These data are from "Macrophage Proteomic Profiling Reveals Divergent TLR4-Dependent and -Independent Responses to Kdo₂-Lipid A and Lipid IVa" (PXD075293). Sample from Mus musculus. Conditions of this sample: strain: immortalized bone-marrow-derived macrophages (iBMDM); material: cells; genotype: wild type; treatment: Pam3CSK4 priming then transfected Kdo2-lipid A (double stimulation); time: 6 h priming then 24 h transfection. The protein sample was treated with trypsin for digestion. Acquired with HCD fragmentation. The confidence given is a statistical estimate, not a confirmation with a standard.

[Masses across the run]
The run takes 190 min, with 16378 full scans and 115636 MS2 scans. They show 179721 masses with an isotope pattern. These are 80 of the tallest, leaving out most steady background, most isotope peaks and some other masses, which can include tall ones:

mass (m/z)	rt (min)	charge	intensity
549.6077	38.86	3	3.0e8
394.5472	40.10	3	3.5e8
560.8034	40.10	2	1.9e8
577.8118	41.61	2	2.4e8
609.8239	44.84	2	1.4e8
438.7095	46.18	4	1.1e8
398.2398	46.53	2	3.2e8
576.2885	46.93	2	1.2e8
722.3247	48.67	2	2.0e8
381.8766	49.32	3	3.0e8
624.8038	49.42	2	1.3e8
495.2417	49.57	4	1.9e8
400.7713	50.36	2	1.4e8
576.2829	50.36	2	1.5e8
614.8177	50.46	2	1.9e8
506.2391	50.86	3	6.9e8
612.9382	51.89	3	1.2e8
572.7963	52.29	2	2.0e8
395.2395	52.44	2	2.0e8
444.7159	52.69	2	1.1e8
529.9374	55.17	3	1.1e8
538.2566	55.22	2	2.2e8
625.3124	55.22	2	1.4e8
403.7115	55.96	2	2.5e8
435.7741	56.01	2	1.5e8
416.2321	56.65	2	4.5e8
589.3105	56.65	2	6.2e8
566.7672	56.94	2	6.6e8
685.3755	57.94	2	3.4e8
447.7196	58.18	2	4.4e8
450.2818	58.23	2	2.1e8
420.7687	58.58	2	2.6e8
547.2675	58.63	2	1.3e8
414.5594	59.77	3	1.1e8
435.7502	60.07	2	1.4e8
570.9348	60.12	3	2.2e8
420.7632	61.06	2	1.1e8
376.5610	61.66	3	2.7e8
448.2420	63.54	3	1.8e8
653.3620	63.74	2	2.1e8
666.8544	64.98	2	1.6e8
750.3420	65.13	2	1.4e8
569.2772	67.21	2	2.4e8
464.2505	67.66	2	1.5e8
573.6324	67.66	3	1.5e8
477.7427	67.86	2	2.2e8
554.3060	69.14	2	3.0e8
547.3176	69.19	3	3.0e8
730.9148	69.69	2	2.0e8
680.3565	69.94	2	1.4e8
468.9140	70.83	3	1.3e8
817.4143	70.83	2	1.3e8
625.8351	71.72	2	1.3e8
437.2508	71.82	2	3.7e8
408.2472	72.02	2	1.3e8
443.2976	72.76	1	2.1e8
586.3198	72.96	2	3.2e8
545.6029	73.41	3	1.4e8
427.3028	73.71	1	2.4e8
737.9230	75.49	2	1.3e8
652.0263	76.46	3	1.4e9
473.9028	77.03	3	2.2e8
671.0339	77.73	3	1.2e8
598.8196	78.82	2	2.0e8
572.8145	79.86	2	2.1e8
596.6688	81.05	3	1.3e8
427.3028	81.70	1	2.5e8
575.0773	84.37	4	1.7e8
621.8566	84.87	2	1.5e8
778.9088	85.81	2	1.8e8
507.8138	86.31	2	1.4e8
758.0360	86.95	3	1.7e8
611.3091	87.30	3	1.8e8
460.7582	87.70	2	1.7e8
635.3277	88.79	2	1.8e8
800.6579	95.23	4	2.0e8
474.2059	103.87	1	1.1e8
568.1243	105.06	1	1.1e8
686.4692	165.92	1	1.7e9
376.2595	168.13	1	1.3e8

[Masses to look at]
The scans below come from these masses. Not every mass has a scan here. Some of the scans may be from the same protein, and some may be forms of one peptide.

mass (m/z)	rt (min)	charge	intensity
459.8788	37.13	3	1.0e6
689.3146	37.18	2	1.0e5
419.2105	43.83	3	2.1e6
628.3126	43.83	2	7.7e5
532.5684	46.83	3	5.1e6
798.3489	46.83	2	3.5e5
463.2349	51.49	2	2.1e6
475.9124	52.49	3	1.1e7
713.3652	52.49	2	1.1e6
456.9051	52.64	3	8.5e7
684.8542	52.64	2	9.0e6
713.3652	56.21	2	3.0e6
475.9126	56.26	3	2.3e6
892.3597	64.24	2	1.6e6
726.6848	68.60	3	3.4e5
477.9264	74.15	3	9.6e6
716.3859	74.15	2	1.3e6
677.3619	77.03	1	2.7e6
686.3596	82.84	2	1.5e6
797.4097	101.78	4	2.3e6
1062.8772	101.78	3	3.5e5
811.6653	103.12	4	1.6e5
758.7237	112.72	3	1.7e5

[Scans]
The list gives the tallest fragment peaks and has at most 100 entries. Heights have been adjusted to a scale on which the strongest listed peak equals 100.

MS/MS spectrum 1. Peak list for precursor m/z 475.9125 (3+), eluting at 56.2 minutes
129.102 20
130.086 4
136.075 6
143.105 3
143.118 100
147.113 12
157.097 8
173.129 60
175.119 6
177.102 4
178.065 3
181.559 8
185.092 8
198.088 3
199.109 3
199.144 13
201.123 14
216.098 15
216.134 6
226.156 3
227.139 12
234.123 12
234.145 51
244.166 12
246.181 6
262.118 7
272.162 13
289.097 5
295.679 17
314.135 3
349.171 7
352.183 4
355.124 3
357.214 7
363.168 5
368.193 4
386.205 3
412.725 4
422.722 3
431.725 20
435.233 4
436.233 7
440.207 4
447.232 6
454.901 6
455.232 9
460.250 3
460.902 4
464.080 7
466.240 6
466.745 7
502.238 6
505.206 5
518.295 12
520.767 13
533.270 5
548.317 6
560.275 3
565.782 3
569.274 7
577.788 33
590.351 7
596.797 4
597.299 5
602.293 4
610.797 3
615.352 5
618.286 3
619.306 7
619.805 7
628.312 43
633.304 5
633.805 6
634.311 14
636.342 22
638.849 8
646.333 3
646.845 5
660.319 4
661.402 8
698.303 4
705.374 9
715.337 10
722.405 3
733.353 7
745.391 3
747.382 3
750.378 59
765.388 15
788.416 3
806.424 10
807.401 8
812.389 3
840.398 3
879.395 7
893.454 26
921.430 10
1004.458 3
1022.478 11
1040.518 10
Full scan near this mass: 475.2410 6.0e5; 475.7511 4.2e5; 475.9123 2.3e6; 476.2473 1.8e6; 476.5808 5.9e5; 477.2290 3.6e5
Candidate: [Carbamidomethyl]-ITNFSTDIKDSK
Confidence in the match: 0.85
Ions assigned:
m/z 129.102: y1-H2O
m/z 130.086: y1-NH3
m/z 143.118: a1
m/z 147.113: y1
m/z 198.088: int TN-H2O
m/z 216.098: int TN
m/z 216.134: y2-H2O
m/z 234.123: int NF-CO
m/z 234.145: y2
m/z 244.166: a2
m/z 262.118: int NF
m/z 272.162: b2
m/z 295.679: y5++
m/z 349.171: y3
m/z 357.214: int DIK
m/z 363.168: int TNF
m/z 368.193: b3-H2O
m/z 386.205: b3
m/z 447.232: y8++
m/z 520.767: y9++
m/z 533.270: b4
m/z 569.274: y10-NH3++
m/z 577.788: y10++
m/z 590.351: y5
m/z 596.797: b10++
m/z 597.299: b10++ iso1
m/z 602.293: b5-H2O
m/z 619.306: y11-H2O++
m/z 619.805: y11-NH3++
m/z 628.312: y11++
m/z 705.374: y6
m/z 788.416: y7-H2O
m/z 806.424: y7
m/z 893.454: y8
m/z 1040.518: y9

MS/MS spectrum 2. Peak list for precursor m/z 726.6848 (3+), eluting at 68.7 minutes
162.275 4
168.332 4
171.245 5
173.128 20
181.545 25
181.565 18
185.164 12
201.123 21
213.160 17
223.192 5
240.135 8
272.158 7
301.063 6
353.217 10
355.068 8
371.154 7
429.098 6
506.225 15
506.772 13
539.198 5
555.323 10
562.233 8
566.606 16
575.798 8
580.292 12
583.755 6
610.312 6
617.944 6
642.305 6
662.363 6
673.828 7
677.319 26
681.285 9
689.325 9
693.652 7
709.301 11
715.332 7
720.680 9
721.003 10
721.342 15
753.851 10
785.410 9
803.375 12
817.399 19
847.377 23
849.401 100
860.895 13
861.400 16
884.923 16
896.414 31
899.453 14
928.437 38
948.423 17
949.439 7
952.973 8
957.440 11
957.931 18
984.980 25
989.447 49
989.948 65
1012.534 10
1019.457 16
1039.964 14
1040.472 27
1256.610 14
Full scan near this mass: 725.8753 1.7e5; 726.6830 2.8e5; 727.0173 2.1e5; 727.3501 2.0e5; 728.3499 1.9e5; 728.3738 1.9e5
Candidate: VRE[Carbamidomethyl]ITENLM[Oxidation]ATGDLDQDGK
Confidence in the match: 0.20
Alternatives: [Carbamidomethyl]-VREITENLM[Oxidation]ATGDLDQDGK, 0.10
Positional isomers that this scan does not fully resolve.
Ions assigned (first sequence):
m/z 506.772: b8++
m/z 555.323: b4
m/z 580.292: b9++
m/z 583.755: y11++
m/z 693.652: y18+++
m/z 720.680: precursor-H2O+++
m/z 721.003: precursor-NH3+++
m/z 721.342: precursor-NH3+++ iso1
m/z 785.410: b6
m/z 847.377: y8
m/z 899.453: b7
m/z 948.423: y9
m/z 1012.534: b8
m/z 1019.457: y10

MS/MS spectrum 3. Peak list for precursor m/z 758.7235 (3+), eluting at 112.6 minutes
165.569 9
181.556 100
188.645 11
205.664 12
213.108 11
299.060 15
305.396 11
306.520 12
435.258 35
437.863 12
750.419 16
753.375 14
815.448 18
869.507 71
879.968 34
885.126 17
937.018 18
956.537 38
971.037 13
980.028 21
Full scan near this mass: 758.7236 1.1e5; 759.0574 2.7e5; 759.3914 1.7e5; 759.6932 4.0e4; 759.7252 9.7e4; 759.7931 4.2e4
Candidate: EGESLEDLM[Oxidation]K[Carbamidomethyl]LSPEELLLR
Confidence in the match: 0.25
Alternatives: EGESLED[Carbamidomethyl]LM[Oxidation]KLSPEELLLR, 0.10
Positional isomers that this scan does not fully resolve.
Ions assigned (first sequence):
m/z 435.258: y7++
m/z 815.448: y13++
m/z 869.507: y7
m/z 879.968: y14++
m/z 956.537: y8
m/z 980.028: y16++

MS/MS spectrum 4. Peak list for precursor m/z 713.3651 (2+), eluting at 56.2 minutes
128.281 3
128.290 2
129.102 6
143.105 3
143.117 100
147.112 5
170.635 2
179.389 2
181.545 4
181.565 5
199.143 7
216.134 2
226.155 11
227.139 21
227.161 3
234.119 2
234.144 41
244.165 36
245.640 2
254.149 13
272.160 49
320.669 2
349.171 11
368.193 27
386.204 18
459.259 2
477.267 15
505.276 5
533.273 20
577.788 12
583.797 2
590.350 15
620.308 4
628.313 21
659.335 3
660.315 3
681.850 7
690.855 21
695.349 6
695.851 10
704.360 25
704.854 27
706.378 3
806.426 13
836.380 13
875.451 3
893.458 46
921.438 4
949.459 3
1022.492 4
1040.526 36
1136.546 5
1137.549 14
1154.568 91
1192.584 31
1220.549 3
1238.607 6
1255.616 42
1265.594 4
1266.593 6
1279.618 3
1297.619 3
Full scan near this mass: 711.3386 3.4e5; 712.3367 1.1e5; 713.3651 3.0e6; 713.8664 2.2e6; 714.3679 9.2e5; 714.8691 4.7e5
Same neutral mass as scan 1, at another charge and at about the same time. Recurring here: that scan's y2, y3, y5, y7, y8, y9, y10++ and y11++.
Candidate: [Carbamidomethyl]-ITNFSTDIKDSK
Confidence in the match: 0.80
Ions assigned:
m/z 129.102: y1-H2O
m/z 143.117: a1
m/z 147.112: y1
m/z 216.134: y2-H2O
m/z 234.144: y2
m/z 244.165: a2
m/z 254.149: b2-H2O
m/z 272.160: b2
m/z 349.171: y3
m/z 368.193: b3-H2O
m/z 386.204: b3
m/z 459.259: y4-H2O
m/z 477.267: y4
m/z 505.276: a4
m/z 533.273: b4
m/z 577.788: y10++
m/z 590.350: y5
m/z 620.308: b5
m/z 628.313: y11++
m/z 704.360: precursor-H2O++
m/z 704.854: precursor-NH3++
m/z 806.426: y7
m/z 836.380: b7
m/z 875.451: y8-H2O
m/z 893.458: y8
m/z 949.459: b8
m/z 1040.526: y9
m/z 1137.549: y10-NH3
m/z 1154.568: y10
m/z 1192.584: b10
m/z 1255.616: y11
m/z 1279.618: b11

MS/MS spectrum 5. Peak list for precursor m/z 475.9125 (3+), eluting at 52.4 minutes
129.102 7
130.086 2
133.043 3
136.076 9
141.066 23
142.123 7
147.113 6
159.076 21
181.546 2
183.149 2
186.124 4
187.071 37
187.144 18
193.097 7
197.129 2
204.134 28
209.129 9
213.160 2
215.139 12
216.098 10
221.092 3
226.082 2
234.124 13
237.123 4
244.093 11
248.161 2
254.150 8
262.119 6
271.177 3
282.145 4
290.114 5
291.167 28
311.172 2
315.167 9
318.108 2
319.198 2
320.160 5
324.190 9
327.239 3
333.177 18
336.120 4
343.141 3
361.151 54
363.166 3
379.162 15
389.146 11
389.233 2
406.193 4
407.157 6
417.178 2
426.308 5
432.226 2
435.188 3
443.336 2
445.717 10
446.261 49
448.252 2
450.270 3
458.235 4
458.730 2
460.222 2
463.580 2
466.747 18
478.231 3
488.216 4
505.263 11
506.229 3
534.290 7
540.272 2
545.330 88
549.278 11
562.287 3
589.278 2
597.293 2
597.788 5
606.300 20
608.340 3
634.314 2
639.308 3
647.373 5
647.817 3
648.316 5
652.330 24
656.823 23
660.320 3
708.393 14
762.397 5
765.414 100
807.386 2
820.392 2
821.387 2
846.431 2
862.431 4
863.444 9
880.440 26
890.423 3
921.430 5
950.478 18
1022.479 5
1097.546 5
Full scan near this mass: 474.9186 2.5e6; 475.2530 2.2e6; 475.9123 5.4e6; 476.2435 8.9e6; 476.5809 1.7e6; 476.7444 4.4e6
Candidate: ITNFSTDIKDSK[Carbamidomethyl]
Confidence in the match: 0.45
Alternatives: ITNFSTDIKD[Carbamidomethyl]SK, 0.10
Positional isomers that this scan does not fully resolve.
Ions assigned (first sequence):
m/z 186.124: y1-H2O
m/z 187.144: a2
m/z 197.129: b2-H2O
m/z 204.134: y1
m/z 215.139: b2
m/z 291.167: y2
m/z 311.172: b3-H2O
m/z 324.190: y5++
m/z 363.166: int TNF
m/z 406.193: y3
m/z 432.226: y7++
m/z 458.235: b4-H2O
m/z 534.290: y4
m/z 540.272: y9-H2O++
m/z 549.278: y9++
m/z 597.293: y10-H2O++
m/z 597.788: y10-NH3++
m/z 606.300: y10++
m/z 647.373: y5
m/z 647.817: y11-H2O++
m/z 648.316: y11-NH3++
m/z 656.823: y11++
m/z 762.397: y6
m/z 863.444: y7
m/z 950.478: y8
m/z 1097.546: y9

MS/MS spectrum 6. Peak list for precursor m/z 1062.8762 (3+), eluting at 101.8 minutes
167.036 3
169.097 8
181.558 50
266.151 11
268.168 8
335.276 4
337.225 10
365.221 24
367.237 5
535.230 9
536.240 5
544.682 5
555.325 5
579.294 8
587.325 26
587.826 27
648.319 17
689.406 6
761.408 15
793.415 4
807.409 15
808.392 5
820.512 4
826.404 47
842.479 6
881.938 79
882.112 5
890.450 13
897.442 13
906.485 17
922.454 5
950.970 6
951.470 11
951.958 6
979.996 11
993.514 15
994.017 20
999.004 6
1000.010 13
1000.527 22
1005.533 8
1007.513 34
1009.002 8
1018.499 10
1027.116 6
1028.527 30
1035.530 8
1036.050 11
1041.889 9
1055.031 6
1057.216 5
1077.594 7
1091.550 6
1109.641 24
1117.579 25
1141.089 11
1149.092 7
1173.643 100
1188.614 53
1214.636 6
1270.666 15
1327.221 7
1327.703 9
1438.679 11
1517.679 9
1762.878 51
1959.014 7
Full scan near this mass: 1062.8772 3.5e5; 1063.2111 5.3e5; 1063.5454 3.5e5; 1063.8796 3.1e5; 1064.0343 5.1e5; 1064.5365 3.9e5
Candidate: AYYHLLEQVAPKGDEEGIPAVVIDM[Oxidation]SGLR
Confidence in the match: 0.99
Ions assigned:
m/z 169.097: int AP
m/z 268.168: int VAP
m/z 367.237: int PAVV
m/z 535.230: b4
m/z 555.325: y11-CH4SO++
m/z 579.294: y5
m/z 587.325: y11++
m/z 587.826: y11++ iso1
m/z 648.319: b5
m/z 761.408: b6
m/z 793.415: b14++
m/z 807.409: y7
m/z 842.479: y8-CH4SO
m/z 890.450: b7
m/z 906.485: y8
m/z 922.454: b16++
m/z 950.970: b17++
m/z 951.470: y18++
m/z 999.004: b18-NH3++
m/z 1000.010: y19++
m/z 1005.533: y9
m/z 1007.513: b18++
m/z 1018.499: b8
m/z 1035.530: y20++
m/z 1057.216: precursor-NH3+++
m/z 1091.550: b20++
m/z 1109.641: y11-CH4SO
m/z 1117.579: b9
m/z 1141.089: b21++
m/z 1149.092: y22++
m/z 1173.643: y11
m/z 1188.614: b10

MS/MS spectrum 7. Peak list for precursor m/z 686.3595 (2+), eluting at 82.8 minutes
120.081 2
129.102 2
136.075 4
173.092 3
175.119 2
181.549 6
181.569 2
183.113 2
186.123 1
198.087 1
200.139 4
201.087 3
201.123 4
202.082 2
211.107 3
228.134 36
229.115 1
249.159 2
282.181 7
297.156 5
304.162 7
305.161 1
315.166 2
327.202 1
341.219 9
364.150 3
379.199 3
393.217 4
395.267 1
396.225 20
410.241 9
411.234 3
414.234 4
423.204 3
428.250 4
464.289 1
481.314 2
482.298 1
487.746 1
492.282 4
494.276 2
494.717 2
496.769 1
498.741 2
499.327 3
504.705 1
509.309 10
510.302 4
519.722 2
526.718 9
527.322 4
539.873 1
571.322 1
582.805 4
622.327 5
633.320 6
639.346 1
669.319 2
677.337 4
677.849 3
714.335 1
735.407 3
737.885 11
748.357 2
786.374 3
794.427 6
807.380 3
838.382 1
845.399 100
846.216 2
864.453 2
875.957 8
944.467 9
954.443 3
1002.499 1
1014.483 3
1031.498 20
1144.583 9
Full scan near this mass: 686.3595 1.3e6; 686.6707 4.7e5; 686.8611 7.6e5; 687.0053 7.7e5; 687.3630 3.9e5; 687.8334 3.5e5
Candidate: INLSVPDTIDER
Confidence in the match: 0.99
Ions assigned:
m/z 175.119: y1
m/z 183.113: int LS-H2O
m/z 200.139: a2
m/z 201.123: int LS
m/z 211.107: b2-NH3
m/z 228.134: b2
m/z 297.156: int NLS-H2O
m/z 304.162: y2
m/z 315.166: int NLS
m/z 341.219: b3
m/z 410.241: b4-H2O
m/z 414.234: int NLSV
m/z 423.204: y7++
m/z 428.250: b4
m/z 499.327: a5
m/z 509.309: b5-H2O
m/z 527.322: b5
m/z 633.320: y5
m/z 677.849: precursor-NH3++
m/z 845.399: y7
m/z 944.467: y8
m/z 1014.483: y9-NH3
m/z 1031.498: y9
m/z 1144.583: y10

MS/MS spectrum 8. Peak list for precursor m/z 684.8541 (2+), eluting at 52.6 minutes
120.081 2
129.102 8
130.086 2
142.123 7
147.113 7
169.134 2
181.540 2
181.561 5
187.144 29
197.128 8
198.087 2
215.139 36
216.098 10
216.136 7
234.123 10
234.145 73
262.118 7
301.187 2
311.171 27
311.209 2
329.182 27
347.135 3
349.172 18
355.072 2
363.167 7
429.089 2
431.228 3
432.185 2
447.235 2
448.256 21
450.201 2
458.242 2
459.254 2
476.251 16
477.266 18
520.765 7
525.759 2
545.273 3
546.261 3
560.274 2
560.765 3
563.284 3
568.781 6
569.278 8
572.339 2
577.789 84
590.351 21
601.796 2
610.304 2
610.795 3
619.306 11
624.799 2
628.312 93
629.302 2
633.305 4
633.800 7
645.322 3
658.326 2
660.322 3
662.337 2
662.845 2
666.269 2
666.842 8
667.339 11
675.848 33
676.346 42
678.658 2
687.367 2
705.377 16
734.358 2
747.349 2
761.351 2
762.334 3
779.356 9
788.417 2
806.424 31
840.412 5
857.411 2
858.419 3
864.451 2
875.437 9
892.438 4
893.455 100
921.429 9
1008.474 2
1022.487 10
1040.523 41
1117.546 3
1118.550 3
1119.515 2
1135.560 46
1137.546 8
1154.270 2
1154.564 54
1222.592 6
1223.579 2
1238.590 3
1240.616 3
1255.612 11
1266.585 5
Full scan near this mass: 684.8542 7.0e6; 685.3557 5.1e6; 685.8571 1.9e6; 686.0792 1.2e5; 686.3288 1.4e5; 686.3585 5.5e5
Against scan 1, this peptide measures about 57.02 Da lighter. Recurring here: scan 1's y6, y7, y8, y8++, y9, y9++, y10++ and y11++. Shifted by that mass: that scan's b2 to 215.139, b3 to 329.182, b4 to 476.251.
Candidate: ITNFSTDIKDSK
Confidence in the match: 0.99
Ions assigned:
m/z 120.081: imm. F
m/z 129.102: y1-H2O
m/z 130.086: y1-NH3
m/z 147.113: y1
m/z 187.144: a2
m/z 197.128: b2-H2O
m/z 198.087: int TN-H2O
m/z 215.139: b2
m/z 216.098: int TN
m/z 216.136: y2-H2O
m/z 234.123: int NF-CO
m/z 234.145: y2
m/z 262.118: int NF
m/z 301.187: a3
m/z 311.171: b3-H2O
m/z 329.182: b3
m/z 349.172: y3
m/z 363.167: int TNF
m/z 447.235: y8++
m/z 448.256: a4
m/z 450.201: int TNFS
m/z 458.242: b4-H2O
m/z 459.254: y4-H2O
m/z 476.251: b4
m/z 477.266: y4
m/z 520.765: y9++
m/z 545.273: b5-H2O
m/z 546.261: b5-NH3
m/z 563.284: b5
m/z 568.781: y10-H2O++
m/z 569.278: y10-NH3++
m/z 572.339: y5-H2O
m/z 577.789: y10++
m/z 590.351: y5
m/z 619.306: y11-H2O++
m/z 628.312: y11++
m/z 675.848: precursor-H2O++
m/z 676.346: precursor-NH3++
m/z 687.367: y6-H2O
m/z 705.377: y6
m/z 761.351: b7-H2O
m/z 762.334: b7-NH3
m/z 779.356: b7
m/z 788.417: y7-H2O
m/z 806.424: y7
m/z 864.451: a8
m/z 875.437: y8-H2O
m/z 892.438: b8
m/z 893.455: y8
m/z 1040.523: y9
m/z 1117.546: b10-H2O
m/z 1118.550: b10-H2O iso1
m/z 1135.560: b10
m/z 1137.546: y10-NH3
m/z 1154.564: y10
m/z 1222.592: b11
m/z 1238.590: y11-NH3
m/z 1255.612: y11

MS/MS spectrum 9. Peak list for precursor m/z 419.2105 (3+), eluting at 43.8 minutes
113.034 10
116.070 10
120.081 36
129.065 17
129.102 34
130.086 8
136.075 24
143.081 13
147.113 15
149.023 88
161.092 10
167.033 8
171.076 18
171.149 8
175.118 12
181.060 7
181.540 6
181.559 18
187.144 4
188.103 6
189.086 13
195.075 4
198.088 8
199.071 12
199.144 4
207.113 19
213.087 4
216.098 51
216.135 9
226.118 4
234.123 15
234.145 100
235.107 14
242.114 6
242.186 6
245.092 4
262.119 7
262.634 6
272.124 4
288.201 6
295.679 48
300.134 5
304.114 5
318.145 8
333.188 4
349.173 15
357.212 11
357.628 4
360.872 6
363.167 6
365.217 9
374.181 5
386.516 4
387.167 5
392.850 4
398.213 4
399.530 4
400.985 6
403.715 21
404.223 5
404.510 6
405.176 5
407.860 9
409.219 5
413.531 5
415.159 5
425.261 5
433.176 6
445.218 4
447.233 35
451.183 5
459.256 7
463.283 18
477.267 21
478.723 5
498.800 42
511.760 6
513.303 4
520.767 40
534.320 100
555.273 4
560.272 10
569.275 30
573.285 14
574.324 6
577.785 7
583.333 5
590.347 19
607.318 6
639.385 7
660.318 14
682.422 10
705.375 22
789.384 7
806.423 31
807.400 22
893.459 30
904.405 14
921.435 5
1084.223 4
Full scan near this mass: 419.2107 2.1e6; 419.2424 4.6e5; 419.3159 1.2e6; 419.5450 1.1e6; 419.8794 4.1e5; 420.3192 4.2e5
Against scan 8, the neutral mass is about 113.08 Da lighter. The peaks in common include scan 8's y4, y5, y6, y7, y8, y8++, y9++ and y10++. Moved by the same mass: that scan's b3 to 216.098 (b2 here), b4 to 363.167 (b3 here).
Candidate: TNFSTDIKDSK
Confidence in the match: 0.99
Ions assigned:
m/z 120.081: imm. F
m/z 129.102: y1-H2O
m/z 130.086: y1-NH3
m/z 147.113: y1
m/z 161.092: int ST-CO
m/z 171.076: int ST-H2O
m/z 188.103: a2
m/z 189.086: int ST
m/z 198.088: b2-H2O
m/z 199.071: b2-NH3
m/z 207.113: int FS-CO
m/z 216.098: b2
m/z 216.135: y2-H2O
m/z 234.123: int NF-CO
m/z 234.145: y2
m/z 235.107: int FS
m/z 242.186: int IK
m/z 262.119: int NF
m/z 295.679: y5++
m/z 304.114: int STD
m/z 349.173: y3
m/z 357.212: int DIK
m/z 363.167: b3
m/z 403.715: y7++
m/z 413.531: precursor-NH3+++
m/z 433.176: b4-NH3
m/z 445.218: b8-H2O++
m/z 447.233: y8++
m/z 451.183: int FSTD
m/z 459.256: y4-H2O
m/z 477.267: y4
m/z 511.760: y9-H2O++
m/z 520.767: y9++
m/z 569.275: y10-NH3++
m/z 577.785: y10++
m/z 590.347: y5
m/z 705.375: y6
m/z 806.423: y7
m/z 893.459: y8

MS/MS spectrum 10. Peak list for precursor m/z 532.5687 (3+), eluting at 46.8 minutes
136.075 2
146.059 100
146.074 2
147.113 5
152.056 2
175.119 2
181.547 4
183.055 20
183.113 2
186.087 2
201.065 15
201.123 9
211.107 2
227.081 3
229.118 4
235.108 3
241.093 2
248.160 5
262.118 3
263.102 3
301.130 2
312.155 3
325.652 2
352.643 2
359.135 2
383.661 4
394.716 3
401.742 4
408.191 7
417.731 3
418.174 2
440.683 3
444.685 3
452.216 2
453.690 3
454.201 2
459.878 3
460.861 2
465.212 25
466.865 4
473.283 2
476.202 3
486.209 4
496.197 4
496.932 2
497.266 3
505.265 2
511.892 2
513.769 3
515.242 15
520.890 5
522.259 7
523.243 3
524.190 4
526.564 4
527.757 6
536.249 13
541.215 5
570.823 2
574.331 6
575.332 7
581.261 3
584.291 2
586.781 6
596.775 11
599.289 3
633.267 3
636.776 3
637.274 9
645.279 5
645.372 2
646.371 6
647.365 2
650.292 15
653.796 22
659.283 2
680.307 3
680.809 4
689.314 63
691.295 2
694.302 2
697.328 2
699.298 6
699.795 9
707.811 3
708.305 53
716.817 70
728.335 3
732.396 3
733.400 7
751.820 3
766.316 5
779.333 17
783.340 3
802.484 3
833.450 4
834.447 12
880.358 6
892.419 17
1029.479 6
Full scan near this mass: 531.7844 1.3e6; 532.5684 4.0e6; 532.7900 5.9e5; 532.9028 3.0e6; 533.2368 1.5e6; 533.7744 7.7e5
Candidate: W[Dioxidation]ANYHLENAGC[Carbamidomethyl]TK
Confidence in the match: 0.90
Ions assigned:
m/z 136.075: imm. Y
m/z 147.113: y1
m/z 248.160: y2
m/z 262.118: a2
m/z 325.652: y6++
m/z 352.643: b5++
m/z 408.191: y3
m/z 459.878: y12+++
m/z 465.212: y4
m/z 486.209: int ANYH
m/z 515.242: y9++
m/z 526.564: precursor-H2O+++
m/z 536.249: y5
m/z 596.775: y10++
m/z 633.267: y6-NH3
m/z 645.279: y11-NH3++
m/z 650.292: y6
m/z 653.796: y11++
m/z 680.307: y12-H2O++
m/z 680.809: y12-H2O++ iso1
m/z 689.314: y12++
m/z 779.333: y7
m/z 892.419: y8
m/z 1029.479: y9

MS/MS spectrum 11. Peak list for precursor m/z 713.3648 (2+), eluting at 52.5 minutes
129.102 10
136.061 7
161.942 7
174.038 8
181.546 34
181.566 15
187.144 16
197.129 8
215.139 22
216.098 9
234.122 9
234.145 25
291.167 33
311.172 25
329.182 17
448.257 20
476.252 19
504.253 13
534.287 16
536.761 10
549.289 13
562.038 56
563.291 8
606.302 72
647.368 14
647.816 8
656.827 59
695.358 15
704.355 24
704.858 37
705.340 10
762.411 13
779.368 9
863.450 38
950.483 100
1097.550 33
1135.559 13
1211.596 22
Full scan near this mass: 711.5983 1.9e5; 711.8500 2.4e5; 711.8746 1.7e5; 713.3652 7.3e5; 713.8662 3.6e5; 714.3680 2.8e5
Candidate: ITNFSTDIK[Carbamidomethyl]DSK
Confidence in the match: 0.50
Alternatives: ITNFSTDIKD[Carbamidomethyl]SK, 0.20
Positional isomers that this scan does not fully resolve.
Ions assigned (first sequence):
m/z 129.102: y1-H2O
m/z 187.144: a2
m/z 197.129: b2-H2O
m/z 215.139: b2
m/z 216.098: int TN
m/z 234.145: y2
m/z 311.172: b3-H2O
m/z 329.182: b3
m/z 448.257: a4
m/z 476.252: b4
m/z 534.287: y4
m/z 563.291: b5
m/z 606.302: y10++
m/z 647.368: y5
m/z 647.816: y11-H2O++
m/z 656.827: y11++
m/z 704.355: precursor-H2O++
m/z 704.858: precursor-NH3++
m/z 762.411: y6
m/z 779.368: b7
m/z 863.450: y7
m/z 950.483: y8
m/z 1097.550: y9
m/z 1211.596: y10

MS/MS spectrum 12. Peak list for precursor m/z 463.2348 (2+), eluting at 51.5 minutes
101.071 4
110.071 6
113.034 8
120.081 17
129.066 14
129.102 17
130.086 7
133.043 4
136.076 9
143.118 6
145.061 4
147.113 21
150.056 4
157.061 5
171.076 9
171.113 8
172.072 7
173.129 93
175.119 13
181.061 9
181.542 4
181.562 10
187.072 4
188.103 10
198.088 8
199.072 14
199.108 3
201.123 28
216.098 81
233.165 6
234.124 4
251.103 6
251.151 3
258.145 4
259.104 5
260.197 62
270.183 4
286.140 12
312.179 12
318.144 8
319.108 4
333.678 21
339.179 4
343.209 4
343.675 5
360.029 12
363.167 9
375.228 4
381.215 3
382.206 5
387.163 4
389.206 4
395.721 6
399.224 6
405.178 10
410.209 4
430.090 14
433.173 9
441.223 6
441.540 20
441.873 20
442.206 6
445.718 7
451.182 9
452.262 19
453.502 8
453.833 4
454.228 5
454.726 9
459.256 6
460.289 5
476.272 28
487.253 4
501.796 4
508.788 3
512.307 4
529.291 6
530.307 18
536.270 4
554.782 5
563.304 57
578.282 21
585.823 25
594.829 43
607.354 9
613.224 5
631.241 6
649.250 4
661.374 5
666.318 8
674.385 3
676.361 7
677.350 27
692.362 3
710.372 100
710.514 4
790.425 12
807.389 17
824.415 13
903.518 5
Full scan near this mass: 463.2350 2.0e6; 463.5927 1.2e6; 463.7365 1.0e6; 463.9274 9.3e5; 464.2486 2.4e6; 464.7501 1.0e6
Compared with scan 9, this peptide measures about 330.15 Da lighter. Shared peaks include scan 9's b2, b3 and y1. Moved by the same mass: scan 9's y5 to 260.197 (y2 here), y6 to 375.228 (y3 here), y7 to 476.272 (y4 here), y8 to 563.304 (y5 here).
Candidate: TNFSTDIK
Confidence in the match: 0.99
Ions assigned:
m/z 120.081: imm. F
m/z 129.102: y1-H2O
m/z 130.086: y1-NH3
m/z 147.113: y1
m/z 188.103: a2
m/z 198.088: b2-H2O
m/z 199.072: b2-NH3
m/z 216.098: b2
m/z 260.197: y2
m/z 363.167: b3
m/z 375.228: y3
m/z 433.173: b4-NH3
m/z 451.182: int FSTD
m/z 454.228: precursor-H2O++
m/z 454.726: precursor-NH3++
m/z 476.272: y4
m/z 563.304: y5
m/z 649.250: b6-NH3
m/z 692.362: y6-H2O
m/z 710.372: y6
m/z 807.389: y7-NH3
m/z 824.415: y7

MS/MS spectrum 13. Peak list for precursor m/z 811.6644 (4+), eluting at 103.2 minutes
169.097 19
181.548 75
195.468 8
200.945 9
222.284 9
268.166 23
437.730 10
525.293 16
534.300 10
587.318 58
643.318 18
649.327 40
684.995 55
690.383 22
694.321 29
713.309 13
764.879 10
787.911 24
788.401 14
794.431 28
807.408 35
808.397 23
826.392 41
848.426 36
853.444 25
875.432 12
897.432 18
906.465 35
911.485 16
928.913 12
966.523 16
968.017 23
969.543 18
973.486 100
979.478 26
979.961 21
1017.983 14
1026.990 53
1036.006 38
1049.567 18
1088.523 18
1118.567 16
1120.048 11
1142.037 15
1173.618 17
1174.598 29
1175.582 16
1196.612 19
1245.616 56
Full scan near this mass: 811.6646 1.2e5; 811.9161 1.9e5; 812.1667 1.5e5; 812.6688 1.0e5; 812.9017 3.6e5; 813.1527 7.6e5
Candidate: AYYH[Carbamidomethyl]LLEQVAPKGDEEGIPAVVIDM[Oxidation]SGLR
Confidence in the match: 0.20
Alternatives: AYYHLLE[Carbamidomethyl]QVAPKGDEEGIPAVVIDM[Oxidation]SGLR, 0.10
Positional isomers that this scan does not fully resolve.
Ions assigned (first sequence):
m/z 268.166: int VAP
m/z 587.318: y11++
m/z 694.321: y6
m/z 807.408: y7
m/z 906.465: y8
m/z 979.478: b17++
m/z 1026.990: b18-H2O++
m/z 1036.006: b18++
m/z 1120.048: b20++
m/z 1173.618: y11
m/z 1174.598: b9
m/z 1245.616: b10

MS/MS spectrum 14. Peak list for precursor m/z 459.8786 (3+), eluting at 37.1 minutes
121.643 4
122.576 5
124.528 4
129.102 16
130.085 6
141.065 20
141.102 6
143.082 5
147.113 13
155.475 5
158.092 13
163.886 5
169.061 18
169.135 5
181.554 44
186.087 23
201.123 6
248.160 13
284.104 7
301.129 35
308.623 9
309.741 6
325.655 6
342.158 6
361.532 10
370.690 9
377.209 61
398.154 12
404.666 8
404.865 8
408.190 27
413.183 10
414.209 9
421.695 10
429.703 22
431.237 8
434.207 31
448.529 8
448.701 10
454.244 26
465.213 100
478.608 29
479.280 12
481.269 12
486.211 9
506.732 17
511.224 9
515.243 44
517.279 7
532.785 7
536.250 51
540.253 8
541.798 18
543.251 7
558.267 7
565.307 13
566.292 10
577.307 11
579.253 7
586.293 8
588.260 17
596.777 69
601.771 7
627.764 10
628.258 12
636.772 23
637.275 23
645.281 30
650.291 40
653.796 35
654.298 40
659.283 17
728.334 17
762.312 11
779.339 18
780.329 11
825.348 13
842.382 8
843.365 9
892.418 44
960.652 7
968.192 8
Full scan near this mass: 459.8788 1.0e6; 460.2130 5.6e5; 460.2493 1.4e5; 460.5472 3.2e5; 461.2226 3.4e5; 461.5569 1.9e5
Compared with scan 10, this peptide measures about 218.07 Da lighter. The peaks in common include scan 10's y5, y6, y6++, y7, y8, y9++, y10++ and y11++.
Candidate: ANYHLENAGC[Carbamidomethyl]TK
Confidence in the match: 0.99
Ions assigned:
m/z 129.102: y1-H2O
m/z 130.085: y1-NH3
m/z 147.113: y1
m/z 158.092: a2
m/z 169.061: b2-NH3
m/z 186.087: b2
m/z 248.160: y2
m/z 301.129: int YH
m/z 325.655: y6++
m/z 408.190: y3
m/z 413.183: b7-NH3++
m/z 421.695: b7++
m/z 448.701: b8-NH3++
m/z 465.213: y4
m/z 486.211: b4
m/z 506.732: y9-NH3++
m/z 515.243: y9++
m/z 536.250: y5
m/z 588.260: y10-NH3++
m/z 596.777: y10++
m/z 645.281: y11-NH3++
m/z 650.291: y6
m/z 653.796: y11++
m/z 654.298: y11++ iso1
m/z 728.334: b6
m/z 762.312: y7-NH3
m/z 779.339: y7
m/z 825.348: b7-NH3
m/z 842.382: b7
m/z 892.418: y8

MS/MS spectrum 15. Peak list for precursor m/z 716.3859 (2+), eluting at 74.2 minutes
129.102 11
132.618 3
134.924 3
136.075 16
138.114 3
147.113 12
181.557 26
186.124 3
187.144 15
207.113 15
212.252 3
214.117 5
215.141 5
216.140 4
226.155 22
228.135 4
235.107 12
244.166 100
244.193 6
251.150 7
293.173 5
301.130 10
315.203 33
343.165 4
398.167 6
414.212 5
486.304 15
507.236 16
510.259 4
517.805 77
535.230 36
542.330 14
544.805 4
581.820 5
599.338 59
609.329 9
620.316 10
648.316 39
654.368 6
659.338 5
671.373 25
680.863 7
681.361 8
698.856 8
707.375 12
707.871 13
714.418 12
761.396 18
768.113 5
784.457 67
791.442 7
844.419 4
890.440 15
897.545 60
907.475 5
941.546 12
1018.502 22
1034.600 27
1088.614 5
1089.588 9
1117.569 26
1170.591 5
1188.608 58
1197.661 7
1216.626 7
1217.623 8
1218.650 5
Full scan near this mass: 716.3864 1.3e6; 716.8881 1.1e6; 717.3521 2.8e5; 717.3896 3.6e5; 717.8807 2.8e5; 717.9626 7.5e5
Against scan 6, the neutral mass is about 1754.85 Da lighter. Shared peaks include that scan's b4, b5, b6, b7, b8, b9 and b10.
Candidate: AYYHLLEQVAPK
Confidence in the match: 0.99
Ions assigned:
m/z 129.102: y1-H2O
m/z 136.075: imm. Y
m/z 147.113: y1
m/z 207.113: a2
m/z 226.155: y2-H2O
m/z 228.135: int QV
m/z 235.107: b2
m/z 244.166: y2
m/z 251.150: int HL
m/z 301.130: int YH
m/z 315.203: y3
m/z 398.167: b3
m/z 414.212: int YHL
m/z 507.236: a4
m/z 517.805: y9++
m/z 535.230: b4
m/z 542.330: y5
m/z 599.338: y10++
m/z 620.316: a5
m/z 648.316: b5
m/z 671.373: y6
m/z 680.863: y11++
m/z 681.361: y11++ iso1
m/z 707.375: precursor-H2O++
m/z 707.871: precursor-NH3++
m/z 761.396: b6
m/z 784.457: y7
m/z 890.440: b7
m/z 897.545: y8
m/z 1018.502: b8
m/z 1034.600: y9
m/z 1117.569: b9
m/z 1170.591: b10-H2O
m/z 1188.608: b10
m/z 1197.661: y10

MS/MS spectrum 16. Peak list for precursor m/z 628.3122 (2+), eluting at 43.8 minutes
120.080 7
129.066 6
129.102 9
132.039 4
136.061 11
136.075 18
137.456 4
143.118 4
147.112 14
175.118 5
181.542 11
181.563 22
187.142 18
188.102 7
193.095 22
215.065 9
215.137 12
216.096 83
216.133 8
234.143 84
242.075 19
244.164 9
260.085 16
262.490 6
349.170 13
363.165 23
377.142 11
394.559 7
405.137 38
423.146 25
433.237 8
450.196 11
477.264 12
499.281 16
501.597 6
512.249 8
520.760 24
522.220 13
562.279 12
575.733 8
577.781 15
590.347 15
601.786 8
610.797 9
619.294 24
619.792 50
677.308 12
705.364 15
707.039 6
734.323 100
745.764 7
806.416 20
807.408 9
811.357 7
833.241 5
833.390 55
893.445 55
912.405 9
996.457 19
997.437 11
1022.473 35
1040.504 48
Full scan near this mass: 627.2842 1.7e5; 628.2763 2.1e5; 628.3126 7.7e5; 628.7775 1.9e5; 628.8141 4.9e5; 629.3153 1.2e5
Same neutral mass as scan 9, in a different charge state and at about the same time. Shared peaks include that scan's y3, y4, y5, y6, y7, y8, y9++ and y10++.
Candidate: TNFSTDIKDSK
Confidence in the match: 0.99
Ions assigned:
m/z 120.080: imm. F
m/z 129.102: y1-H2O
m/z 147.112: y1
m/z 188.102: a2
m/z 216.096: b2
m/z 216.133: y2-H2O
m/z 234.143: y2
m/z 349.170: y3
m/z 363.165: b3
m/z 450.196: b4
m/z 477.264: y4
m/z 512.249: y9-NH3++
m/z 520.760: y9++
m/z 577.781: y10++
m/z 590.347: y5
m/z 619.294: precursor-H2O++
m/z 619.792: precursor-NH3++
m/z 705.364: y6
m/z 806.416: y7
m/z 893.445: y8
m/z 1022.473: b9
m/z 1040.504: y9

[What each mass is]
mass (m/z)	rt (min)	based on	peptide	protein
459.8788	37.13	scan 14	ANYHLENAGC[Carbamidomethyl]TK	Lcp1
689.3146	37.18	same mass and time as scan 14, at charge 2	ANYHLENAGC[Carbamidomethyl]TK	Lcp1
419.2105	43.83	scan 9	TNFSTDIKDSK	Lcp1
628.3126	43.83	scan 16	TNFSTDIKDSK	Lcp1
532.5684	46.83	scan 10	W[Dioxidation]ANYHLENAGC[Carbamidomethyl]TK	Lcp1
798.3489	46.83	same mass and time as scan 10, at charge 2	W[Dioxidation]ANYHLENAGC[Carbamidomethyl]TK	Lcp1
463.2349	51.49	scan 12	TNFSTDIK	Lcp1
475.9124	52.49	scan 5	ITNFSTDIKDSK[Carbamidomethyl] (only a guess)	Lcp1, if the peptide is right
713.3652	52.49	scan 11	ITNFSTDIK[Carbamidomethyl]DSK (only a guess)	Lcp1, if the peptide is right
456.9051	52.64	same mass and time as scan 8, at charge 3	ITNFSTDIKDSK	Lcp1
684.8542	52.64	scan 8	ITNFSTDIKDSK	Lcp1
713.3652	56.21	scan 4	[Carbamidomethyl]-ITNFSTDIKDSK (uncertain)	Lcp1, if the peptide is right
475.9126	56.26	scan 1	[Carbamidomethyl]-ITNFSTDIKDSK	Lcp1
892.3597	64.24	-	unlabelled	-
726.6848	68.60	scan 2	VRE[Carbamidomethyl]ITENLM[Oxidation]ATGDLDQDGK (only a guess)	Lcp1, if the peptide is right
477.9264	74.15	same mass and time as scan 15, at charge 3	AYYHLLEQVAPK	Lcp1
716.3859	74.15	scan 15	AYYHLLEQVAPK	Lcp1
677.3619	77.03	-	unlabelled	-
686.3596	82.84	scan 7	INLSVPDTIDER	Lcp1 (or a close relative)
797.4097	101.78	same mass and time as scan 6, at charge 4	AYYHLLEQVAPKGDEEGIPAVVIDM[Oxidation]SGLR	Lcp1
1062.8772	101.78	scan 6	AYYHLLEQVAPKGDEEGIPAVVIDM[Oxidation]SGLR	Lcp1
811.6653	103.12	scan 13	AYYH[Carbamidomethyl]LLEQVAPKGDEEGIPAVVIDM[Oxidation]SGLR (only a guess)	Lcp1, if the peptide is right
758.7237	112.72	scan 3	EGESLEDLM[Oxidation]K[Carbamidomethyl]LSPEELLLR (only a guess)	Lcp1, if the peptide is right

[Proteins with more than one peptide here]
- Scans 1, 6, 7, 8, 9, 10, 12, 14, 15 and 16: 8 peptides of Plastin-2 (Lcp1, Q61233). These scans cover residues 167-178 and 273-326 of its 627 residues. 1 of the peptides could also come from a close relative. Scans 2, 3, 4, 5, 11 and 13 may belong here too.